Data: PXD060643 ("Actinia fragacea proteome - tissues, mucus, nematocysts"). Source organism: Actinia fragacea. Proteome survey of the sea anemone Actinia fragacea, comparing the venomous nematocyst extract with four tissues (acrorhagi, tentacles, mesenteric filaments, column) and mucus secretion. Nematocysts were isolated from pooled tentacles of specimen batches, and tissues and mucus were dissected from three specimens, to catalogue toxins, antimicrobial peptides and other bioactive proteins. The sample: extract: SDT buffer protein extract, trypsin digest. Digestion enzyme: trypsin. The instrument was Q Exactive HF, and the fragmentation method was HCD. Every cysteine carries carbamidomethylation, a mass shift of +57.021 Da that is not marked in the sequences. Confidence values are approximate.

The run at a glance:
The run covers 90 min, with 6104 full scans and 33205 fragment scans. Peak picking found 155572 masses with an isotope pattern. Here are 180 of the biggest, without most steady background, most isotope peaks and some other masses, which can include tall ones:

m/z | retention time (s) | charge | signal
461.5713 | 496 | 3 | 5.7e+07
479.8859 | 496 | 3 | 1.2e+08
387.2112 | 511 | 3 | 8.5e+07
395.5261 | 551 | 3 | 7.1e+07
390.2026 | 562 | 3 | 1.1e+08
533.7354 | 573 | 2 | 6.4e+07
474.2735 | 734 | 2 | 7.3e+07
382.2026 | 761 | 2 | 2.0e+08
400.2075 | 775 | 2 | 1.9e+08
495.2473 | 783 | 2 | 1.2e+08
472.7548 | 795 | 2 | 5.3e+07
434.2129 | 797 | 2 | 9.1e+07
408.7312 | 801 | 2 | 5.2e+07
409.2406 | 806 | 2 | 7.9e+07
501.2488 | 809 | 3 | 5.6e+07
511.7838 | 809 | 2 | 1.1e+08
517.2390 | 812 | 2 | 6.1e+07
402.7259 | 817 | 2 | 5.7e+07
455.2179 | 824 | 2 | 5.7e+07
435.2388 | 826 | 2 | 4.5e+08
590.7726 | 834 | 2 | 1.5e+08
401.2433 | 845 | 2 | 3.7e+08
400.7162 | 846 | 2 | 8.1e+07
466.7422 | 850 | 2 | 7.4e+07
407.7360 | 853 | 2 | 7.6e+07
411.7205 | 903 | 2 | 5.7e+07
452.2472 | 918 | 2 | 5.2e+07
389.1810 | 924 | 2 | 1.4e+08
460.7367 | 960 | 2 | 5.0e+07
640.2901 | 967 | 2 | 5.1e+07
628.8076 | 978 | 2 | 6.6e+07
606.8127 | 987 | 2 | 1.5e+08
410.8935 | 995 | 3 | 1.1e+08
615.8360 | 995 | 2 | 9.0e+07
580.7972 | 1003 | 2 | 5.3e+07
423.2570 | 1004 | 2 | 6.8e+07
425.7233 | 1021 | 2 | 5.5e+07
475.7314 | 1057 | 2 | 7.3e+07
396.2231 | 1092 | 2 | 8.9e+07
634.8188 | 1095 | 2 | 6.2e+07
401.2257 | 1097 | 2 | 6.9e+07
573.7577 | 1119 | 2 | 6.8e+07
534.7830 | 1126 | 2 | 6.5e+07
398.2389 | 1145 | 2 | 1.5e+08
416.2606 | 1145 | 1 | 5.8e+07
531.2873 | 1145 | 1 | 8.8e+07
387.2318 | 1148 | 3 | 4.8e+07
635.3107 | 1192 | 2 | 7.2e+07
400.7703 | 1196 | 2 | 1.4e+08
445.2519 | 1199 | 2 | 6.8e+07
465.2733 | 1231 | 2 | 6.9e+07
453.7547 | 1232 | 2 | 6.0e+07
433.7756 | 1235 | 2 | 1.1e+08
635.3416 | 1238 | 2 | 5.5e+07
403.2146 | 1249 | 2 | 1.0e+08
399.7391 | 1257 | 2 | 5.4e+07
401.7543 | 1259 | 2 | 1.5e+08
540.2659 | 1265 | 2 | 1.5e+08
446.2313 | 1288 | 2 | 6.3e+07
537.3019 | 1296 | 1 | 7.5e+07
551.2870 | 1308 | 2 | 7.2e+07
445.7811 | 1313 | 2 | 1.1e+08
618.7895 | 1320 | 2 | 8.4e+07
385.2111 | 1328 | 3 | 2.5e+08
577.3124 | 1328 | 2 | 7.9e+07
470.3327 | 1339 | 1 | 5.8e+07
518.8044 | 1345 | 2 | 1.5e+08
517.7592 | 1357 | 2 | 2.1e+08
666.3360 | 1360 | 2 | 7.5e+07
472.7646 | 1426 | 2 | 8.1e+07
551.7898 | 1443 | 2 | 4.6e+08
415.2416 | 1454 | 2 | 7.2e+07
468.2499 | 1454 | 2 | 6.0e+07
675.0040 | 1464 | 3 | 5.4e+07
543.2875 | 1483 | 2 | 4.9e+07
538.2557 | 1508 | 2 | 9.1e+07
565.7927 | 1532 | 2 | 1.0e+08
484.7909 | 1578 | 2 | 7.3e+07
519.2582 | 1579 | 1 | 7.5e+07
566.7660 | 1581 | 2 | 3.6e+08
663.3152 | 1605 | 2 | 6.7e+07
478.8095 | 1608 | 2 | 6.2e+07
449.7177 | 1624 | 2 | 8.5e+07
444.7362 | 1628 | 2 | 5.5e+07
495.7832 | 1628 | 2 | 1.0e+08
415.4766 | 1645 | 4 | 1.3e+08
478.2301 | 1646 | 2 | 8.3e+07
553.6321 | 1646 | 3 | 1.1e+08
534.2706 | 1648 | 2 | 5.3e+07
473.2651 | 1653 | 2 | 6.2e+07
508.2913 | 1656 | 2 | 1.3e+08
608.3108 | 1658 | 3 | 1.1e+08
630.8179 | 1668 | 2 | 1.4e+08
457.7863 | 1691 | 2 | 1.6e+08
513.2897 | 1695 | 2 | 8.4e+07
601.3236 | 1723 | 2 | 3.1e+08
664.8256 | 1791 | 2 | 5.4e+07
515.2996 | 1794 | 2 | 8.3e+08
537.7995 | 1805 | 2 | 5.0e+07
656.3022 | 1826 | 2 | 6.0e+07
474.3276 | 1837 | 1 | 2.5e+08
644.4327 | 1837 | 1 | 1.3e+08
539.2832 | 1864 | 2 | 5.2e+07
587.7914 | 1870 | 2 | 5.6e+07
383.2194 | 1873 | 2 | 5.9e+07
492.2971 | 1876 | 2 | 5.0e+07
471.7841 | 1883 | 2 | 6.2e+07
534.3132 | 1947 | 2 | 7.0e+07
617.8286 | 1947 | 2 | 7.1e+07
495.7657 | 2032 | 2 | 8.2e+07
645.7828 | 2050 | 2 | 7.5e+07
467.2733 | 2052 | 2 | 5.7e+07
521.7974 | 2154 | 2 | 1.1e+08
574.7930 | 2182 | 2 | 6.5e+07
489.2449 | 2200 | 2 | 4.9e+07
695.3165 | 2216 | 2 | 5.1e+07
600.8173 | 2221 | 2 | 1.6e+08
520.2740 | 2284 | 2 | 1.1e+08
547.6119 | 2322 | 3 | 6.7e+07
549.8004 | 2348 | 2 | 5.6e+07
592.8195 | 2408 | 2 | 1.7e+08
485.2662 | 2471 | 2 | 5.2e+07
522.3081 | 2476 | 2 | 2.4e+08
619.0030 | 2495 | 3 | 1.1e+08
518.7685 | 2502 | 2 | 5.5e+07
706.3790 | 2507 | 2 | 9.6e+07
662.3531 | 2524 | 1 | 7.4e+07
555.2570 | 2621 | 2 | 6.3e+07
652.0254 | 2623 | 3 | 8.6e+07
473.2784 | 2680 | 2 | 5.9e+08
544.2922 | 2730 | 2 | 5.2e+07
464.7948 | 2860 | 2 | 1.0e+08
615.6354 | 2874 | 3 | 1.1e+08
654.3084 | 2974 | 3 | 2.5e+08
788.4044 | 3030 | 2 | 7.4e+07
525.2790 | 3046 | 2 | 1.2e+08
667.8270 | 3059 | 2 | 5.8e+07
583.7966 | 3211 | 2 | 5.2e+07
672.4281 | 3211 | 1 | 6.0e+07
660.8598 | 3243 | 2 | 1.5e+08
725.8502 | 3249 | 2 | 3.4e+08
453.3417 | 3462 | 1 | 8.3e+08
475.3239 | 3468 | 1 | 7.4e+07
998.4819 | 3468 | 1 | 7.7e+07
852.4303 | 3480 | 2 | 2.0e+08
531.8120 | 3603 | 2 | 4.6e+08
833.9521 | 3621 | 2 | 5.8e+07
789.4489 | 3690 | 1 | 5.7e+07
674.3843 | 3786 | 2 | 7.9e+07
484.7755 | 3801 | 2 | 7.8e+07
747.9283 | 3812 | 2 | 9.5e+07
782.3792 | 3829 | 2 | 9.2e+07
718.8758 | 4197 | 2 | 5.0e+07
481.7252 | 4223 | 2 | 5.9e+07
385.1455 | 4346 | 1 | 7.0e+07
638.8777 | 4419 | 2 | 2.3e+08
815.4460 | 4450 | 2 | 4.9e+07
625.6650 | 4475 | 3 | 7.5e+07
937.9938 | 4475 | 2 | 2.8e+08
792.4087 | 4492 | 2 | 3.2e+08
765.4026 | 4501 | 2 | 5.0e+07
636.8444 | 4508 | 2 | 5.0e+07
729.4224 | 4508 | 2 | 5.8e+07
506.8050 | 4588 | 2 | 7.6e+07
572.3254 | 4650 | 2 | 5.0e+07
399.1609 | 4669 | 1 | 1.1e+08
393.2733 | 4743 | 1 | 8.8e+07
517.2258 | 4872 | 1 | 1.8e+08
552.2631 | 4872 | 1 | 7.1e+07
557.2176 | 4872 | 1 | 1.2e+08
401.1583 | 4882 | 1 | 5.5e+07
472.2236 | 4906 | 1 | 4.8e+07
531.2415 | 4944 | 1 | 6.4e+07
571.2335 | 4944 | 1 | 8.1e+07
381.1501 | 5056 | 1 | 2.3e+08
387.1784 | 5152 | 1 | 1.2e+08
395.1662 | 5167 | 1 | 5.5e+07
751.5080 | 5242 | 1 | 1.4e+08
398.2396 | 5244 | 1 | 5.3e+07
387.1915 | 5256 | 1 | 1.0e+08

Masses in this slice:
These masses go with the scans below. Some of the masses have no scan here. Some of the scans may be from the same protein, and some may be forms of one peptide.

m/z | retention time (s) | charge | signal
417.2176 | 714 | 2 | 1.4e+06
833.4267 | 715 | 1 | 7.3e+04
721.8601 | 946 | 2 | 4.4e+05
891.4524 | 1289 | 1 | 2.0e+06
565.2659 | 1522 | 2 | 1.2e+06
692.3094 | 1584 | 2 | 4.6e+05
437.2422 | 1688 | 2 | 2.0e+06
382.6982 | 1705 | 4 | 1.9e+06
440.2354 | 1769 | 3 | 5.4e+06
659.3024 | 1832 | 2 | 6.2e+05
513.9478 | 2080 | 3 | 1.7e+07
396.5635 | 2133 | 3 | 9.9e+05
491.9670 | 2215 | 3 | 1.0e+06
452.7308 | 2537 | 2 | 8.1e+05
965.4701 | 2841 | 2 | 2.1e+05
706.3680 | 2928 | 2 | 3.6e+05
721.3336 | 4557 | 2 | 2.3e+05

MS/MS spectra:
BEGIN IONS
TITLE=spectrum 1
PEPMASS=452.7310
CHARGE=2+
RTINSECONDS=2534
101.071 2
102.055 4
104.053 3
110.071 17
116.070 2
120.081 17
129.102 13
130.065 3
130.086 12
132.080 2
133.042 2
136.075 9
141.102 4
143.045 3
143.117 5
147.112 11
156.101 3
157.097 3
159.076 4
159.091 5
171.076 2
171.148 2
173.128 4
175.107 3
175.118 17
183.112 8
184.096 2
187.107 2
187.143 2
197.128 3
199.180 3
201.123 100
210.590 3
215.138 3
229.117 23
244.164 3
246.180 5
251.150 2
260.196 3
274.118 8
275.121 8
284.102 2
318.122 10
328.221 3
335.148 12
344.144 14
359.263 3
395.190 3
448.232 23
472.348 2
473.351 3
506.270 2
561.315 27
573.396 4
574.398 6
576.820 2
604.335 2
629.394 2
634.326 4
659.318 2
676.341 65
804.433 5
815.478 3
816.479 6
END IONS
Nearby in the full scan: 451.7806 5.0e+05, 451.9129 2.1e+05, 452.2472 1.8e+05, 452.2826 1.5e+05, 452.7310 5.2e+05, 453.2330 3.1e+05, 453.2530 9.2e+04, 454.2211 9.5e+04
Ions assigned:
201.123: a2
676.341: y5
561.315: y4
448.232: y3
229.117: b2
175.118: y1
344.144: b3
335.148: y2
318.122: y2-NH3
659.318: y5-NH3
133.042: Imm-C(cam)
Match: DLDLICR (very likely); DIDLICR (long shot)
These differ only by I and L, which have the same mass.

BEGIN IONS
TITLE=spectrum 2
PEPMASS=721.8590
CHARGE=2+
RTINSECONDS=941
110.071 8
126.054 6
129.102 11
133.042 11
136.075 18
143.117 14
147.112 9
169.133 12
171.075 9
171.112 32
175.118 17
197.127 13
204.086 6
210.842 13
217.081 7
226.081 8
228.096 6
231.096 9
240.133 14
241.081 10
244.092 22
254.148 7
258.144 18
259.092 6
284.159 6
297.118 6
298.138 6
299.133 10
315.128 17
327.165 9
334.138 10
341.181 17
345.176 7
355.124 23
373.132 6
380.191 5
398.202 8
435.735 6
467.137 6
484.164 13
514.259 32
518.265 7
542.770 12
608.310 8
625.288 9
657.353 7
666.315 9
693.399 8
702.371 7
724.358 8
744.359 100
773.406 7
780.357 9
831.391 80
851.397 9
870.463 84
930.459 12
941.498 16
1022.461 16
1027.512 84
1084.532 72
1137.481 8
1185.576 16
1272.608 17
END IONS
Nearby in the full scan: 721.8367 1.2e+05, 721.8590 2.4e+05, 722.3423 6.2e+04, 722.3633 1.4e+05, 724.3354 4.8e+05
Ions assigned:
744.359: y6
1027.512: y9
831.391: y7
1084.532: y10
514.259: y9(2+)
171.112: b2
258.144: b3
1272.608: y12
341.181: b4-H2O
175.118: y1
1185.576: y11
143.117: a2
240.133: b3-H2O
197.127: internal-PV
169.133: internal-PV-CO
930.459: y8
542.770: y10(2+)
398.202: b5-H2O
254.148: internal-GPV
518.265: y4
284.159: internal-PVS
Match: VASTGPVSPEQSQR (very likely)

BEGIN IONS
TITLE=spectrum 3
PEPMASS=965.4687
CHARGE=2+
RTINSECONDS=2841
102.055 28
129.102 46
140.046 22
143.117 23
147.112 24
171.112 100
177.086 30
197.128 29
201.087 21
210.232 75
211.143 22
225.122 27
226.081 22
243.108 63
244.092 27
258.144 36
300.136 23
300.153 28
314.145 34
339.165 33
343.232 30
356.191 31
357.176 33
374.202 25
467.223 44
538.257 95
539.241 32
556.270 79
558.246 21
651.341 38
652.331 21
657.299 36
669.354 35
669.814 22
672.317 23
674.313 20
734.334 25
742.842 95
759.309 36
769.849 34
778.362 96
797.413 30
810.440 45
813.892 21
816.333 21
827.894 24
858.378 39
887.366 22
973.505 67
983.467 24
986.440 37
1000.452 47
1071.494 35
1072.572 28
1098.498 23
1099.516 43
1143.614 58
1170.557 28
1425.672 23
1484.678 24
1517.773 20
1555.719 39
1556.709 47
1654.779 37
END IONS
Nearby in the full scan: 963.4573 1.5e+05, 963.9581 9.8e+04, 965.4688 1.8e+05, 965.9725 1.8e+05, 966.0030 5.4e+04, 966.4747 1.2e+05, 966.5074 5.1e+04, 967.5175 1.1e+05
Ions assigned:
171.112: internal-AV
778.362: b14(2+)
742.842: b13(2+)
538.257: b5-H2O
556.270: b5
243.108: internal-NQ
467.223: b4-H2O
1555.719: b14
651.341: b6-H2O
1654.779: b15
258.144: y3-H2O
669.354: b6
769.849: b14-NH3(2+)
314.145: internal-NQA
357.176: b3
339.165: b3-H2O
539.241: b5-NH3
356.191: internal-LNQ
797.413: b7
177.086: y2
102.055: a1
300.153: internal-EAV
225.122: b2-H2O
244.092: internal-QD
734.334: b13-NH3(2+)
983.467: b9
1484.678: b13
827.894: b15(2+)
1098.498: b10
143.117: internal-AV-CO
669.814: b12-NH3(2+)
652.331: b6-NH3
201.087: internal-EA
Match: ELNQALQDADKEEAVVAS (near certain)

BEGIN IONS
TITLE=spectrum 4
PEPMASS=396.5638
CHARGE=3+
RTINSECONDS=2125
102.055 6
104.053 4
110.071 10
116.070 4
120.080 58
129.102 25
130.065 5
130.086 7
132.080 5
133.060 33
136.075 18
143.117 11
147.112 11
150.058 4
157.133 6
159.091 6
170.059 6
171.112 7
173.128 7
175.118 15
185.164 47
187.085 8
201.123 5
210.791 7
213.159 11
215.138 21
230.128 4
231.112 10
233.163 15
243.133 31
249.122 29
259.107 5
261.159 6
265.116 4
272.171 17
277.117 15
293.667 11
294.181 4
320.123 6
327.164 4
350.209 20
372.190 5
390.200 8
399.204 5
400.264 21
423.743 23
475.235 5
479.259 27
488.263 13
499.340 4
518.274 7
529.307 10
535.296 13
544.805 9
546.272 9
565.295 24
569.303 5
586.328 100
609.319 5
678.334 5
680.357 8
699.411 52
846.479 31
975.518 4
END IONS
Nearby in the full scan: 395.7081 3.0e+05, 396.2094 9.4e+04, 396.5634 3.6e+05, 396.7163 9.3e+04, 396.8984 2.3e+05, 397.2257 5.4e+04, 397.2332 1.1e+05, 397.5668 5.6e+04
Ions assigned:
586.328: y5
120.080: Imm-F
699.411: y6
185.164: a2
243.133: internal-LE
846.479: y7
249.122: internal-EF-CO
479.259: y8-H2O(2+)
423.743: y7(2+)
215.138: internal-LE-CO
400.264: y3
350.209: y6(2+)
272.171: y2
175.118: y1
277.117: internal-EF
233.163: internal-FL-CO
488.263: y8(2+)
293.667: y5(2+)
143.117: internal-LG-CO
213.159: b2
529.307: y4
544.805: y9(2+)
390.200: internal-LEF
171.112: internal-LG
261.159: internal-FL
102.055: Imm-E
259.107: internal-EF-H2O
372.190: internal-LEF-H2O
569.303: y5-NH3
975.518: y8
Match: VLEFLGEKPR (near certain)

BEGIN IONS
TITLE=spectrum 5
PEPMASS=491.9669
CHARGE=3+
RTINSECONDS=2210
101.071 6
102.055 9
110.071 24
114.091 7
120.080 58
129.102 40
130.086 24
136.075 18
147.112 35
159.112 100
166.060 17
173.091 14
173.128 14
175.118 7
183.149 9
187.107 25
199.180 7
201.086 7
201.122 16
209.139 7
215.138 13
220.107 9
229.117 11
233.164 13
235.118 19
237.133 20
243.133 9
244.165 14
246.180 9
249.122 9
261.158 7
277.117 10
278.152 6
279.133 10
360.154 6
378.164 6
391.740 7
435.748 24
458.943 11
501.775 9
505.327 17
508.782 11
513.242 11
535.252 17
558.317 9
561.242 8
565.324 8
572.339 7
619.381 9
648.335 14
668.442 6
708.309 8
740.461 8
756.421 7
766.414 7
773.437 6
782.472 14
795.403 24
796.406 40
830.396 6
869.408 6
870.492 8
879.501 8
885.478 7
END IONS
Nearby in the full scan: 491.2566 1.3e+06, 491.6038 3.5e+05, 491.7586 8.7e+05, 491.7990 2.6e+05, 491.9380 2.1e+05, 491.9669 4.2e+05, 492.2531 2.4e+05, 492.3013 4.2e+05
Ions assigned:
129.102: y1-H2O
147.112: y1
435.748: b8-H2O(2+)
110.071: Imm-H
130.086: y1-NH3
237.133: b2
505.327: y9(2+)
458.943: y12(3+)
619.381: y11(2+)
246.180: y2
558.317: b10(2+)
501.775: b9(2+)
870.492: b8-H2O
209.139: a2
Match: VHLDVRPANILVK (near certain)

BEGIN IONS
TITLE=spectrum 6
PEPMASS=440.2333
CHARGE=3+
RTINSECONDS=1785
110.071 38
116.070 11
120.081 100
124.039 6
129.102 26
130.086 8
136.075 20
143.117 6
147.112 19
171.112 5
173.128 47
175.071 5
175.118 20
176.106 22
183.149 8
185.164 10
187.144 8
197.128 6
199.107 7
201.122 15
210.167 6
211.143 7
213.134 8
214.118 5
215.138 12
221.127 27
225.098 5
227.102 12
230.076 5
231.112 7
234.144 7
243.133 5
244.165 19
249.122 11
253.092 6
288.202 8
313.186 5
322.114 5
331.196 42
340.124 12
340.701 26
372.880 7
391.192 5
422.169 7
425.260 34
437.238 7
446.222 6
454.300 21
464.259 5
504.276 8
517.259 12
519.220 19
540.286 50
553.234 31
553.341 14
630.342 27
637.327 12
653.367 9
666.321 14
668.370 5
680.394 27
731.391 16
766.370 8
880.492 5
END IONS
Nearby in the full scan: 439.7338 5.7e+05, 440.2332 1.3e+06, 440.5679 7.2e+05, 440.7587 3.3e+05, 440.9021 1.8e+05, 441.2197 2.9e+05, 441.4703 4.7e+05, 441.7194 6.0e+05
Ions assigned:
540.286: y4
110.071: Imm-H
425.260: y3
553.234: b5
175.118: y1
666.321: b6
340.124: b3
653.367: y5
288.202: y2
213.134: y3(2+)
372.880: y9(3+)
880.492: y7
322.114: b3-H2O
175.071: a2
464.259: internal-HVNL
Match: DSHVNLIDHLR (near certain)

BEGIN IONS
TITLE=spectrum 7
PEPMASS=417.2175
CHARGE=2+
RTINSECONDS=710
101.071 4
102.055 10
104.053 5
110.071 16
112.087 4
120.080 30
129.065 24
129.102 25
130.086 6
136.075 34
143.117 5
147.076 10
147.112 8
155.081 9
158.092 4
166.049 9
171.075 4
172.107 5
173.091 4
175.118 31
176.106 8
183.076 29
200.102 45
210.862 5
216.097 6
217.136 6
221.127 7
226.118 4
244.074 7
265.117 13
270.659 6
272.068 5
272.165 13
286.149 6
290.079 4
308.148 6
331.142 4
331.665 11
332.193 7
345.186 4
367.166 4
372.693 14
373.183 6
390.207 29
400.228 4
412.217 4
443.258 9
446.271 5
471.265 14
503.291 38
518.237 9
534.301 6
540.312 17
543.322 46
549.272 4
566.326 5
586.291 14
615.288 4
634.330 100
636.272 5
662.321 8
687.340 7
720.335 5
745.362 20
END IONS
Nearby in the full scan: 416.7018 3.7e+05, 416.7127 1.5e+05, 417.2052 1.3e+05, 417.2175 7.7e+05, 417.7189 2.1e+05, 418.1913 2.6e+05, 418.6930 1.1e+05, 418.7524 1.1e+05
Ions assigned:
634.330: y5
200.102: b2
503.291: y4
175.118: y1
390.207: y3
183.076: b2-NH3
745.362: y6-NH3
372.693: y6-H2O(2+)
373.183: y3-NH3
286.149: y2-NH3
216.097: internal-SQ
104.053: Imm-M
172.107: a2
158.092: y1-NH3
331.142: b3
101.071: Imm-Q
112.087: Imm-R-NH3
Match: AQMLSQR (very likely)

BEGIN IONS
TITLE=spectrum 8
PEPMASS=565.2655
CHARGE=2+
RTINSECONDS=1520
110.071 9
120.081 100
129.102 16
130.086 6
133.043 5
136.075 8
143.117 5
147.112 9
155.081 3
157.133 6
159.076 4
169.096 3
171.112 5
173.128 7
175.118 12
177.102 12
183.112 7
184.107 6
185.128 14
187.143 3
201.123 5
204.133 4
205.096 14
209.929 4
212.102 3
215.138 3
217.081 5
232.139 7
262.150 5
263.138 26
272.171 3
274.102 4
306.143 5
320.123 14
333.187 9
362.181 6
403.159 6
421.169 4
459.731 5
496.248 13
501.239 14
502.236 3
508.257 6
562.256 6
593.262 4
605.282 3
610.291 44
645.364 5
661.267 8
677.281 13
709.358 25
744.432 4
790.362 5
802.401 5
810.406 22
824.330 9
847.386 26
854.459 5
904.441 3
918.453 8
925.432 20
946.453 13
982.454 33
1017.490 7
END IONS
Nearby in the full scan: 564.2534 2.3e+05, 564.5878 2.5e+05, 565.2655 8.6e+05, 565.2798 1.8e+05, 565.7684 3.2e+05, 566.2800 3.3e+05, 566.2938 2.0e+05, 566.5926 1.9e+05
Ions assigned:
120.081: Imm-F
610.291: y5
982.454: y9
709.358: y6
810.406: y7
925.432: y8
205.096: b2
320.123: b3
496.248: y4
175.118: y1
177.102: a2
333.187: y3
136.075: Imm-Y
183.112: internal-TV-H2O
173.128: internal-TV-CO
403.159: b4-H2O
217.081: internal-DT
201.123: internal-TV
262.150: y2
421.169: b4
159.076: internal-AS
593.262: y5-NH3
274.102: internal-GDT
Match: FGDTVNYASR (near certain)

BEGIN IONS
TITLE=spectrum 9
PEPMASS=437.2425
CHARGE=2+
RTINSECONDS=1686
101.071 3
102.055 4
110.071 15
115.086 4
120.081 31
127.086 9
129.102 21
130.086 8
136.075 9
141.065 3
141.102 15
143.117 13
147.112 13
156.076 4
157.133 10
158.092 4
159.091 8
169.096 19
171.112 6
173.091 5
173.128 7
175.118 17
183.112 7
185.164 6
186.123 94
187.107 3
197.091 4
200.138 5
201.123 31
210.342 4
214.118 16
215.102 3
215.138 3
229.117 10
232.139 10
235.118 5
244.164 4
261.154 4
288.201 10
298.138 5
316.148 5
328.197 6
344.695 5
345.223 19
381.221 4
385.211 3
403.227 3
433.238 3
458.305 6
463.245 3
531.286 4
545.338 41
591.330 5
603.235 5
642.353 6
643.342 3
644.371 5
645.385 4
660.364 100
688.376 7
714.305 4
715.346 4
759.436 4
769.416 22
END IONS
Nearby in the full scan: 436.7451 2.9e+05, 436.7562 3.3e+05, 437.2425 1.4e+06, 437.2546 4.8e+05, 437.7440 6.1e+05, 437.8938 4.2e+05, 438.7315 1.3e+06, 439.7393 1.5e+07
Ions assigned:
660.364: y6
186.123: a2
545.338: y5
201.123: internal-SI
345.223: y3
175.118: y1
214.118: b2
143.117: internal-IG-CO
232.139: y2
183.112: internal-SI-H2O
173.128: internal-SI-CO
458.305: y4
328.197: y3-NH3
171.112: internal-IG
316.148: internal-DSI
298.138: internal-DSI-H2O
158.092: y1-NH3
759.436: y7
197.091: b2-NH3
187.107: internal-VD-CO
643.342: y6-NH3
215.102: internal-VD
Match: NVDSIIGR (near certain)

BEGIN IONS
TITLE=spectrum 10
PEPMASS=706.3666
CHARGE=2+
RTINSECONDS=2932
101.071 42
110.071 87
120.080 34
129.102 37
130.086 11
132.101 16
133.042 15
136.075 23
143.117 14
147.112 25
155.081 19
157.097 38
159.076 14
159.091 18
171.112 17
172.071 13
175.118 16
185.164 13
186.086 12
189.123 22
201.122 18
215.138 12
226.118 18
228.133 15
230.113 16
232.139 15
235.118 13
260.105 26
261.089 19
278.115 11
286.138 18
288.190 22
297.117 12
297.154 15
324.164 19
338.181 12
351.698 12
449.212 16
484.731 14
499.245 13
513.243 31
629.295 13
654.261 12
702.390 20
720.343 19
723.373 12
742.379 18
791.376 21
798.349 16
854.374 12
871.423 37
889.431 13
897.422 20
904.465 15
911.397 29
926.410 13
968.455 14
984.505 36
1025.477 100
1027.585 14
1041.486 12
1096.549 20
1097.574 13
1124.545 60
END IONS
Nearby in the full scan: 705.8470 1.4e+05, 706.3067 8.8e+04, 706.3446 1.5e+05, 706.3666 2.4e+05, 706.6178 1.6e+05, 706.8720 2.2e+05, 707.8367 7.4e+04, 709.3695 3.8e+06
Ions assigned:
1025.477: b11
110.071: Imm-H
1124.545: b12
157.097: b2
129.102: a2
513.243: b11(2+)
288.190: y3
189.123: y2
1096.549: a12
897.422: b9
171.112: y2-H2O
798.349: b8
132.101: y1
449.212: b9(2+)
133.042: Imm-C(cam)
228.133: internal-VAG
484.731: b10(2+)
968.455: b10
338.181: internal-IHS
Match: VGIHSGSCVAGVVGL (near certain)

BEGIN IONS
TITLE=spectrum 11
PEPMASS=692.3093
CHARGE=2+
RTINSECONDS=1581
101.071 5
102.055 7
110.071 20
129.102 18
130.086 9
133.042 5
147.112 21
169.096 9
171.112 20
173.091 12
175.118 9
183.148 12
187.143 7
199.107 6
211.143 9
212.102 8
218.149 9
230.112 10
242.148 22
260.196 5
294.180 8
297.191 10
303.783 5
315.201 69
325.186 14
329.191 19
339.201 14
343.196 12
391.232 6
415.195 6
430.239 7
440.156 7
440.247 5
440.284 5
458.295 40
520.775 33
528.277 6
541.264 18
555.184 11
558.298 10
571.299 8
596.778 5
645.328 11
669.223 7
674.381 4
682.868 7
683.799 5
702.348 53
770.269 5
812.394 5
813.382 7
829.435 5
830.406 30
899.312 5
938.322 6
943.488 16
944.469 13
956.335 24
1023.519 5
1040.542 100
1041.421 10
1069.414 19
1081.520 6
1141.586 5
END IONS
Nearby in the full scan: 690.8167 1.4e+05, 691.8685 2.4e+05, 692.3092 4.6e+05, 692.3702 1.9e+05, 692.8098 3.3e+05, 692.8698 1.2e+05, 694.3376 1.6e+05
Ions assigned:
315.201: y3
956.335: b8
147.112: y1
110.071: Imm-H
1069.414: b9
541.264: y10(2+)
129.102: y1-H2O
339.201: internal-GLPA
944.469: y9
555.184: b4
1041.421: a9
297.191: y3-H2O
218.149: y2
130.086: y1-NH3
102.055: Imm-E
440.156: b3
669.223: b5
1081.520: y10
938.322: b8-H2O
899.312: b7
683.799: p-NH3(2+)
596.778: y11-H2O(2+)
829.435: y8
770.269: b6
Match: [Acetyl]-MEHDNTEGLPAK (near certain)

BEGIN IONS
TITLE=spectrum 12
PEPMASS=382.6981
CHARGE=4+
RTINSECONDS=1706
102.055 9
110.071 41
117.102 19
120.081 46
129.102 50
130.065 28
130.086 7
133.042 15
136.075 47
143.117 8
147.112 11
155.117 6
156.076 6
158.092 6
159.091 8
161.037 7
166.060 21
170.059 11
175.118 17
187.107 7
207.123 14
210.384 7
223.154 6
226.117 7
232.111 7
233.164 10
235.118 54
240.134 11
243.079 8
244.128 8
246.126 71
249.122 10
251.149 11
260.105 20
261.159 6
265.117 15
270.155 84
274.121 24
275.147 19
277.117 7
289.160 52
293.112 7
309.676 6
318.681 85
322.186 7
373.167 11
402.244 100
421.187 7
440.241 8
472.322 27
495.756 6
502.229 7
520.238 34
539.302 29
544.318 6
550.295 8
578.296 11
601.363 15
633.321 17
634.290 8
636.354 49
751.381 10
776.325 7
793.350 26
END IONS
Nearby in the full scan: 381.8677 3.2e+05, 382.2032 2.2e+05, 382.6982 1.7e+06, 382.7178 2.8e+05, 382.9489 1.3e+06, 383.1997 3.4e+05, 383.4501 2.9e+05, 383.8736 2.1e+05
Ions assigned:
402.244: y4
318.681: y6(2+)
270.155: y5(2+)
246.126: internal-CI-CO
235.118: internal-PH
289.160: y3
636.354: y6
120.081: Imm-F
110.071: Imm-H
520.238: internal-FEKD
539.302: y5
274.121: internal-CI
260.105: b2
175.118: y1
133.042: Imm-C(cam)
207.123: internal-PH-CO
373.167: internal-EKD
578.296: y10(2+)
251.149: internal-HL
233.164: internal-IF-CO
249.122: internal-FE-CO
751.381: y7
102.055: Imm-E
440.241: y8(2+)
244.128: internal-KD
277.117: internal-FE
232.111: a2
421.187: internal-CIF
261.159: internal-IF
495.756: y9-H2O(2+)
158.092: y1-NH3
223.154: internal-HL-CO
Match: VCIFEKDPHLGGR (likely)

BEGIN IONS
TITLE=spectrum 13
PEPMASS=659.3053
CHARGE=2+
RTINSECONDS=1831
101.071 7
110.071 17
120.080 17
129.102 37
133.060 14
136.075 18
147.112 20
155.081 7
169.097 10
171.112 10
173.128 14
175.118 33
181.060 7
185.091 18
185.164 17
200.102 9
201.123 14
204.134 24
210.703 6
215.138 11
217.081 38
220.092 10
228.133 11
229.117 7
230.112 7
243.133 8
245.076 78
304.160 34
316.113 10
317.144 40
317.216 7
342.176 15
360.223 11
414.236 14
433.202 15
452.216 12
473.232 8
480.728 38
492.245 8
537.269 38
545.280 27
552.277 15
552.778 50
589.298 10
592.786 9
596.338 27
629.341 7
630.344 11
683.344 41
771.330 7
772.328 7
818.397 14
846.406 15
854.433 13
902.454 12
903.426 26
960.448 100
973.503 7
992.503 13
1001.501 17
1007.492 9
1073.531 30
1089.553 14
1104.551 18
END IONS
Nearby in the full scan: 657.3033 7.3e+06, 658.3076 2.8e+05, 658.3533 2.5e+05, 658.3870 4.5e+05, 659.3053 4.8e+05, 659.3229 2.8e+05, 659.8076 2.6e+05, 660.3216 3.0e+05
Ions assigned:
960.448: y8
245.076: b2
683.344: y5
537.269: y9(2+)
480.728: y8(2+)
217.081: a2
304.160: y2
175.118: y1
1073.531: y9
903.426: y7
136.075: Imm-Y
110.071: Imm-H
846.406: y6
433.202: y3
342.176: y5(2+)
452.216: y7(2+)
215.138: internal-EL-CO
228.133: internal-LGG
171.112: internal-LG
592.786: y10-H2O(2+)
243.133: internal-EL
772.328: b7
Match: DELGGYHLEER (near certain)

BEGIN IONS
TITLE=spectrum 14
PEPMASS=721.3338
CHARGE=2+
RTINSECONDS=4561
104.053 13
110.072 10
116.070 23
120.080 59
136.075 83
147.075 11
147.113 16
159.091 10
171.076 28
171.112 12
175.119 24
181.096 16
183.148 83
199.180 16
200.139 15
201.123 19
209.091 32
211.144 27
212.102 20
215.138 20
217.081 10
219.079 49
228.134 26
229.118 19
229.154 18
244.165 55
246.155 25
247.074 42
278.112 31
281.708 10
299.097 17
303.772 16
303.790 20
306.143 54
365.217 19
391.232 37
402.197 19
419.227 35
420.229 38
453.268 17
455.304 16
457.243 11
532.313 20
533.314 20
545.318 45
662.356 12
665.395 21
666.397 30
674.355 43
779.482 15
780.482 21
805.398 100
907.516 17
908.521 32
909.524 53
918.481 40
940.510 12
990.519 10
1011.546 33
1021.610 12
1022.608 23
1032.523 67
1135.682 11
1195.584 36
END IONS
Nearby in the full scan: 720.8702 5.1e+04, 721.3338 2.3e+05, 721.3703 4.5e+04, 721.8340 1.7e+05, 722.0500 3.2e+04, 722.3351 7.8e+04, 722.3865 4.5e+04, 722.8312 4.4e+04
Ions assigned:
805.398: y6
136.075: Imm-Y
1032.523: y8
219.079: a2
545.318: y4
674.355: y5
247.074: b2
918.481: y7
1195.584: y9
246.155: y2
175.119: y1
104.053: Imm-M
159.091: Imm-W
Match: DMYNLMEWIAR (near certain)

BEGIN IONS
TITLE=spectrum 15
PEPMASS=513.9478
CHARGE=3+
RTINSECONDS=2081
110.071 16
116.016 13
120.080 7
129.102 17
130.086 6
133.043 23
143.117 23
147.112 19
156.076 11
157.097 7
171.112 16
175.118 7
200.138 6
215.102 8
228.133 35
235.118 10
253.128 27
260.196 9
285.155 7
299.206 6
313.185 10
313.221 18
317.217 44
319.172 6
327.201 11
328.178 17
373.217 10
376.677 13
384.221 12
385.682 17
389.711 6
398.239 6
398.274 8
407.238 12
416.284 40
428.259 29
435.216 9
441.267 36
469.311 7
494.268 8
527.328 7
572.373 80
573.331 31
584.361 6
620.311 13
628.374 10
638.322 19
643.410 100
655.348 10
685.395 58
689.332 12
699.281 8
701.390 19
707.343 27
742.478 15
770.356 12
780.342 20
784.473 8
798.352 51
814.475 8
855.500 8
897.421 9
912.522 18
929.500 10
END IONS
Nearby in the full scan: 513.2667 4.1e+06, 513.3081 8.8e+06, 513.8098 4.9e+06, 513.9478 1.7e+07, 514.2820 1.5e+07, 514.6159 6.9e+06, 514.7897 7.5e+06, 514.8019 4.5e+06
Relative to scan 10, this peptide measures about 128.10 Da heavier. Shared peaks include that scan's b2, b8 and b9. Shifted by that mass: scan 10's y2 to 317.217 (y3 here), y3 to 416.284 (y4 here).
Ions assigned:
643.410: y7
572.373: y6
798.352: b8
317.217: y3
416.284: y4
228.133: internal-VAG
143.117: internal-GI-CO
133.043: Imm-C(cam)
780.342: b8-H2O
147.112: y1
638.322: b7
129.102: a2
171.112: internal-GI
110.071: Imm-H
742.478: y8
620.311: b7-H2O
407.238: b4
770.356: a8
327.201: internal-VAGV
313.185: internal-GVVG
897.421: b9
260.196: y2
398.274: y4-H2O
494.268: b5
157.097: b2
130.086: y1-NH3
299.206: y3-H2O
Match: VGIHSGSCVAGVVGLK (near certain)

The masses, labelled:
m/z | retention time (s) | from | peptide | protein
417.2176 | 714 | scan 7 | AQMLSQR | dCMP deaminase (A0A6P8H219)
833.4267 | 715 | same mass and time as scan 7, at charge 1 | AQMLSQR | dCMP deaminase (A0A6P8H219)
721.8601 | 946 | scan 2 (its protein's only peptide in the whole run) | VASTGPVSPEQSQR | Protein scribble homolog (A0A6P8HJ82) (rests on one peptide)
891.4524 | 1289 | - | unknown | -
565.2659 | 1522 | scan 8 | FGDTVNYASR | Guanylate cyclase (A0A6P8HXB2)
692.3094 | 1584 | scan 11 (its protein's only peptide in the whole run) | [Acetyl]-MEHDNTEGLPAK | Receptor expression-enhancing protein (A0A6P8J251) (rests on one peptide)
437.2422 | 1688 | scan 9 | NVDSIIGR | Serine/threonine-protein phosphatase (A0A6P8HCM8)
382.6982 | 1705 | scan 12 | VCIFEKDPHLGGR (uncertain) | -
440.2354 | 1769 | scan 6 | DSHVNLIDHLR | Squamous cell carcinoma antigen recognized by T-cells 3-like (A0A6P8IW49)
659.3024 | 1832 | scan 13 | DELGGYHLEER | Guanylate cyclase (A0A6P8HXB2)
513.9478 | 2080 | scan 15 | VGIHSGSCVAGVVGLK | Guanylate cyclase (A0A6P8HXB2)
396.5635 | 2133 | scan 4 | VLEFLGEKPR | Death-associated protein kinase 3-like (A0A6P8H5A6)
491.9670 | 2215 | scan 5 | VHLDVRPANILVK | Death-associated protein kinase 3-like (A0A6P8H5A6)
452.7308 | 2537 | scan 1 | DLDLICR | Serine/threonine-protein phosphatase (A0A6P8HCM8)
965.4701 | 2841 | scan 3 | ELNQALQDADKEEAVVAS | Death-associated protein kinase 3-like (A0A6P8H5A6)
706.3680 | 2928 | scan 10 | VGIHSGSCVAGVVGL | Guanylate cyclase (A0A6P8HXB2)
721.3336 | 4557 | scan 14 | DMYNLMEWIAR | dCMP deaminase (A0A6P8H219)

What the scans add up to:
- Scans 1 and 9: 2 peptides of Serine/threonine-protein phosphatase (LOC116287876, A0A6P8HCM8, Actinia tenebrosa). These scans cover residues 8-15 and 240-246 of its 328 residues.
- Scans 3, 4 and 5: 3 peptides of Death-associated protein kinase 3-like (LOC116288077, A0A6P8H5A6, Actinia tenebrosa). These scans cover residues 106-115, 141-153 and 297-314 of its 333 residues.
- Scans 7 and 14: 2 peptides of dCMP deaminase (LOC116286949, A0A6P8H219, Actinia tenebrosa). These scans cover residues 252-262 and 329-335 of its 481 residues.
- Scans 8, 10, 13 and 15: 4 peptides of Guanylate cyclase (LOC116296150, A0A6P8HXB2, Actinia tenebrosa). These scans cover residues 964-979, 986-995 and 1016-1026 of its 1067 residues.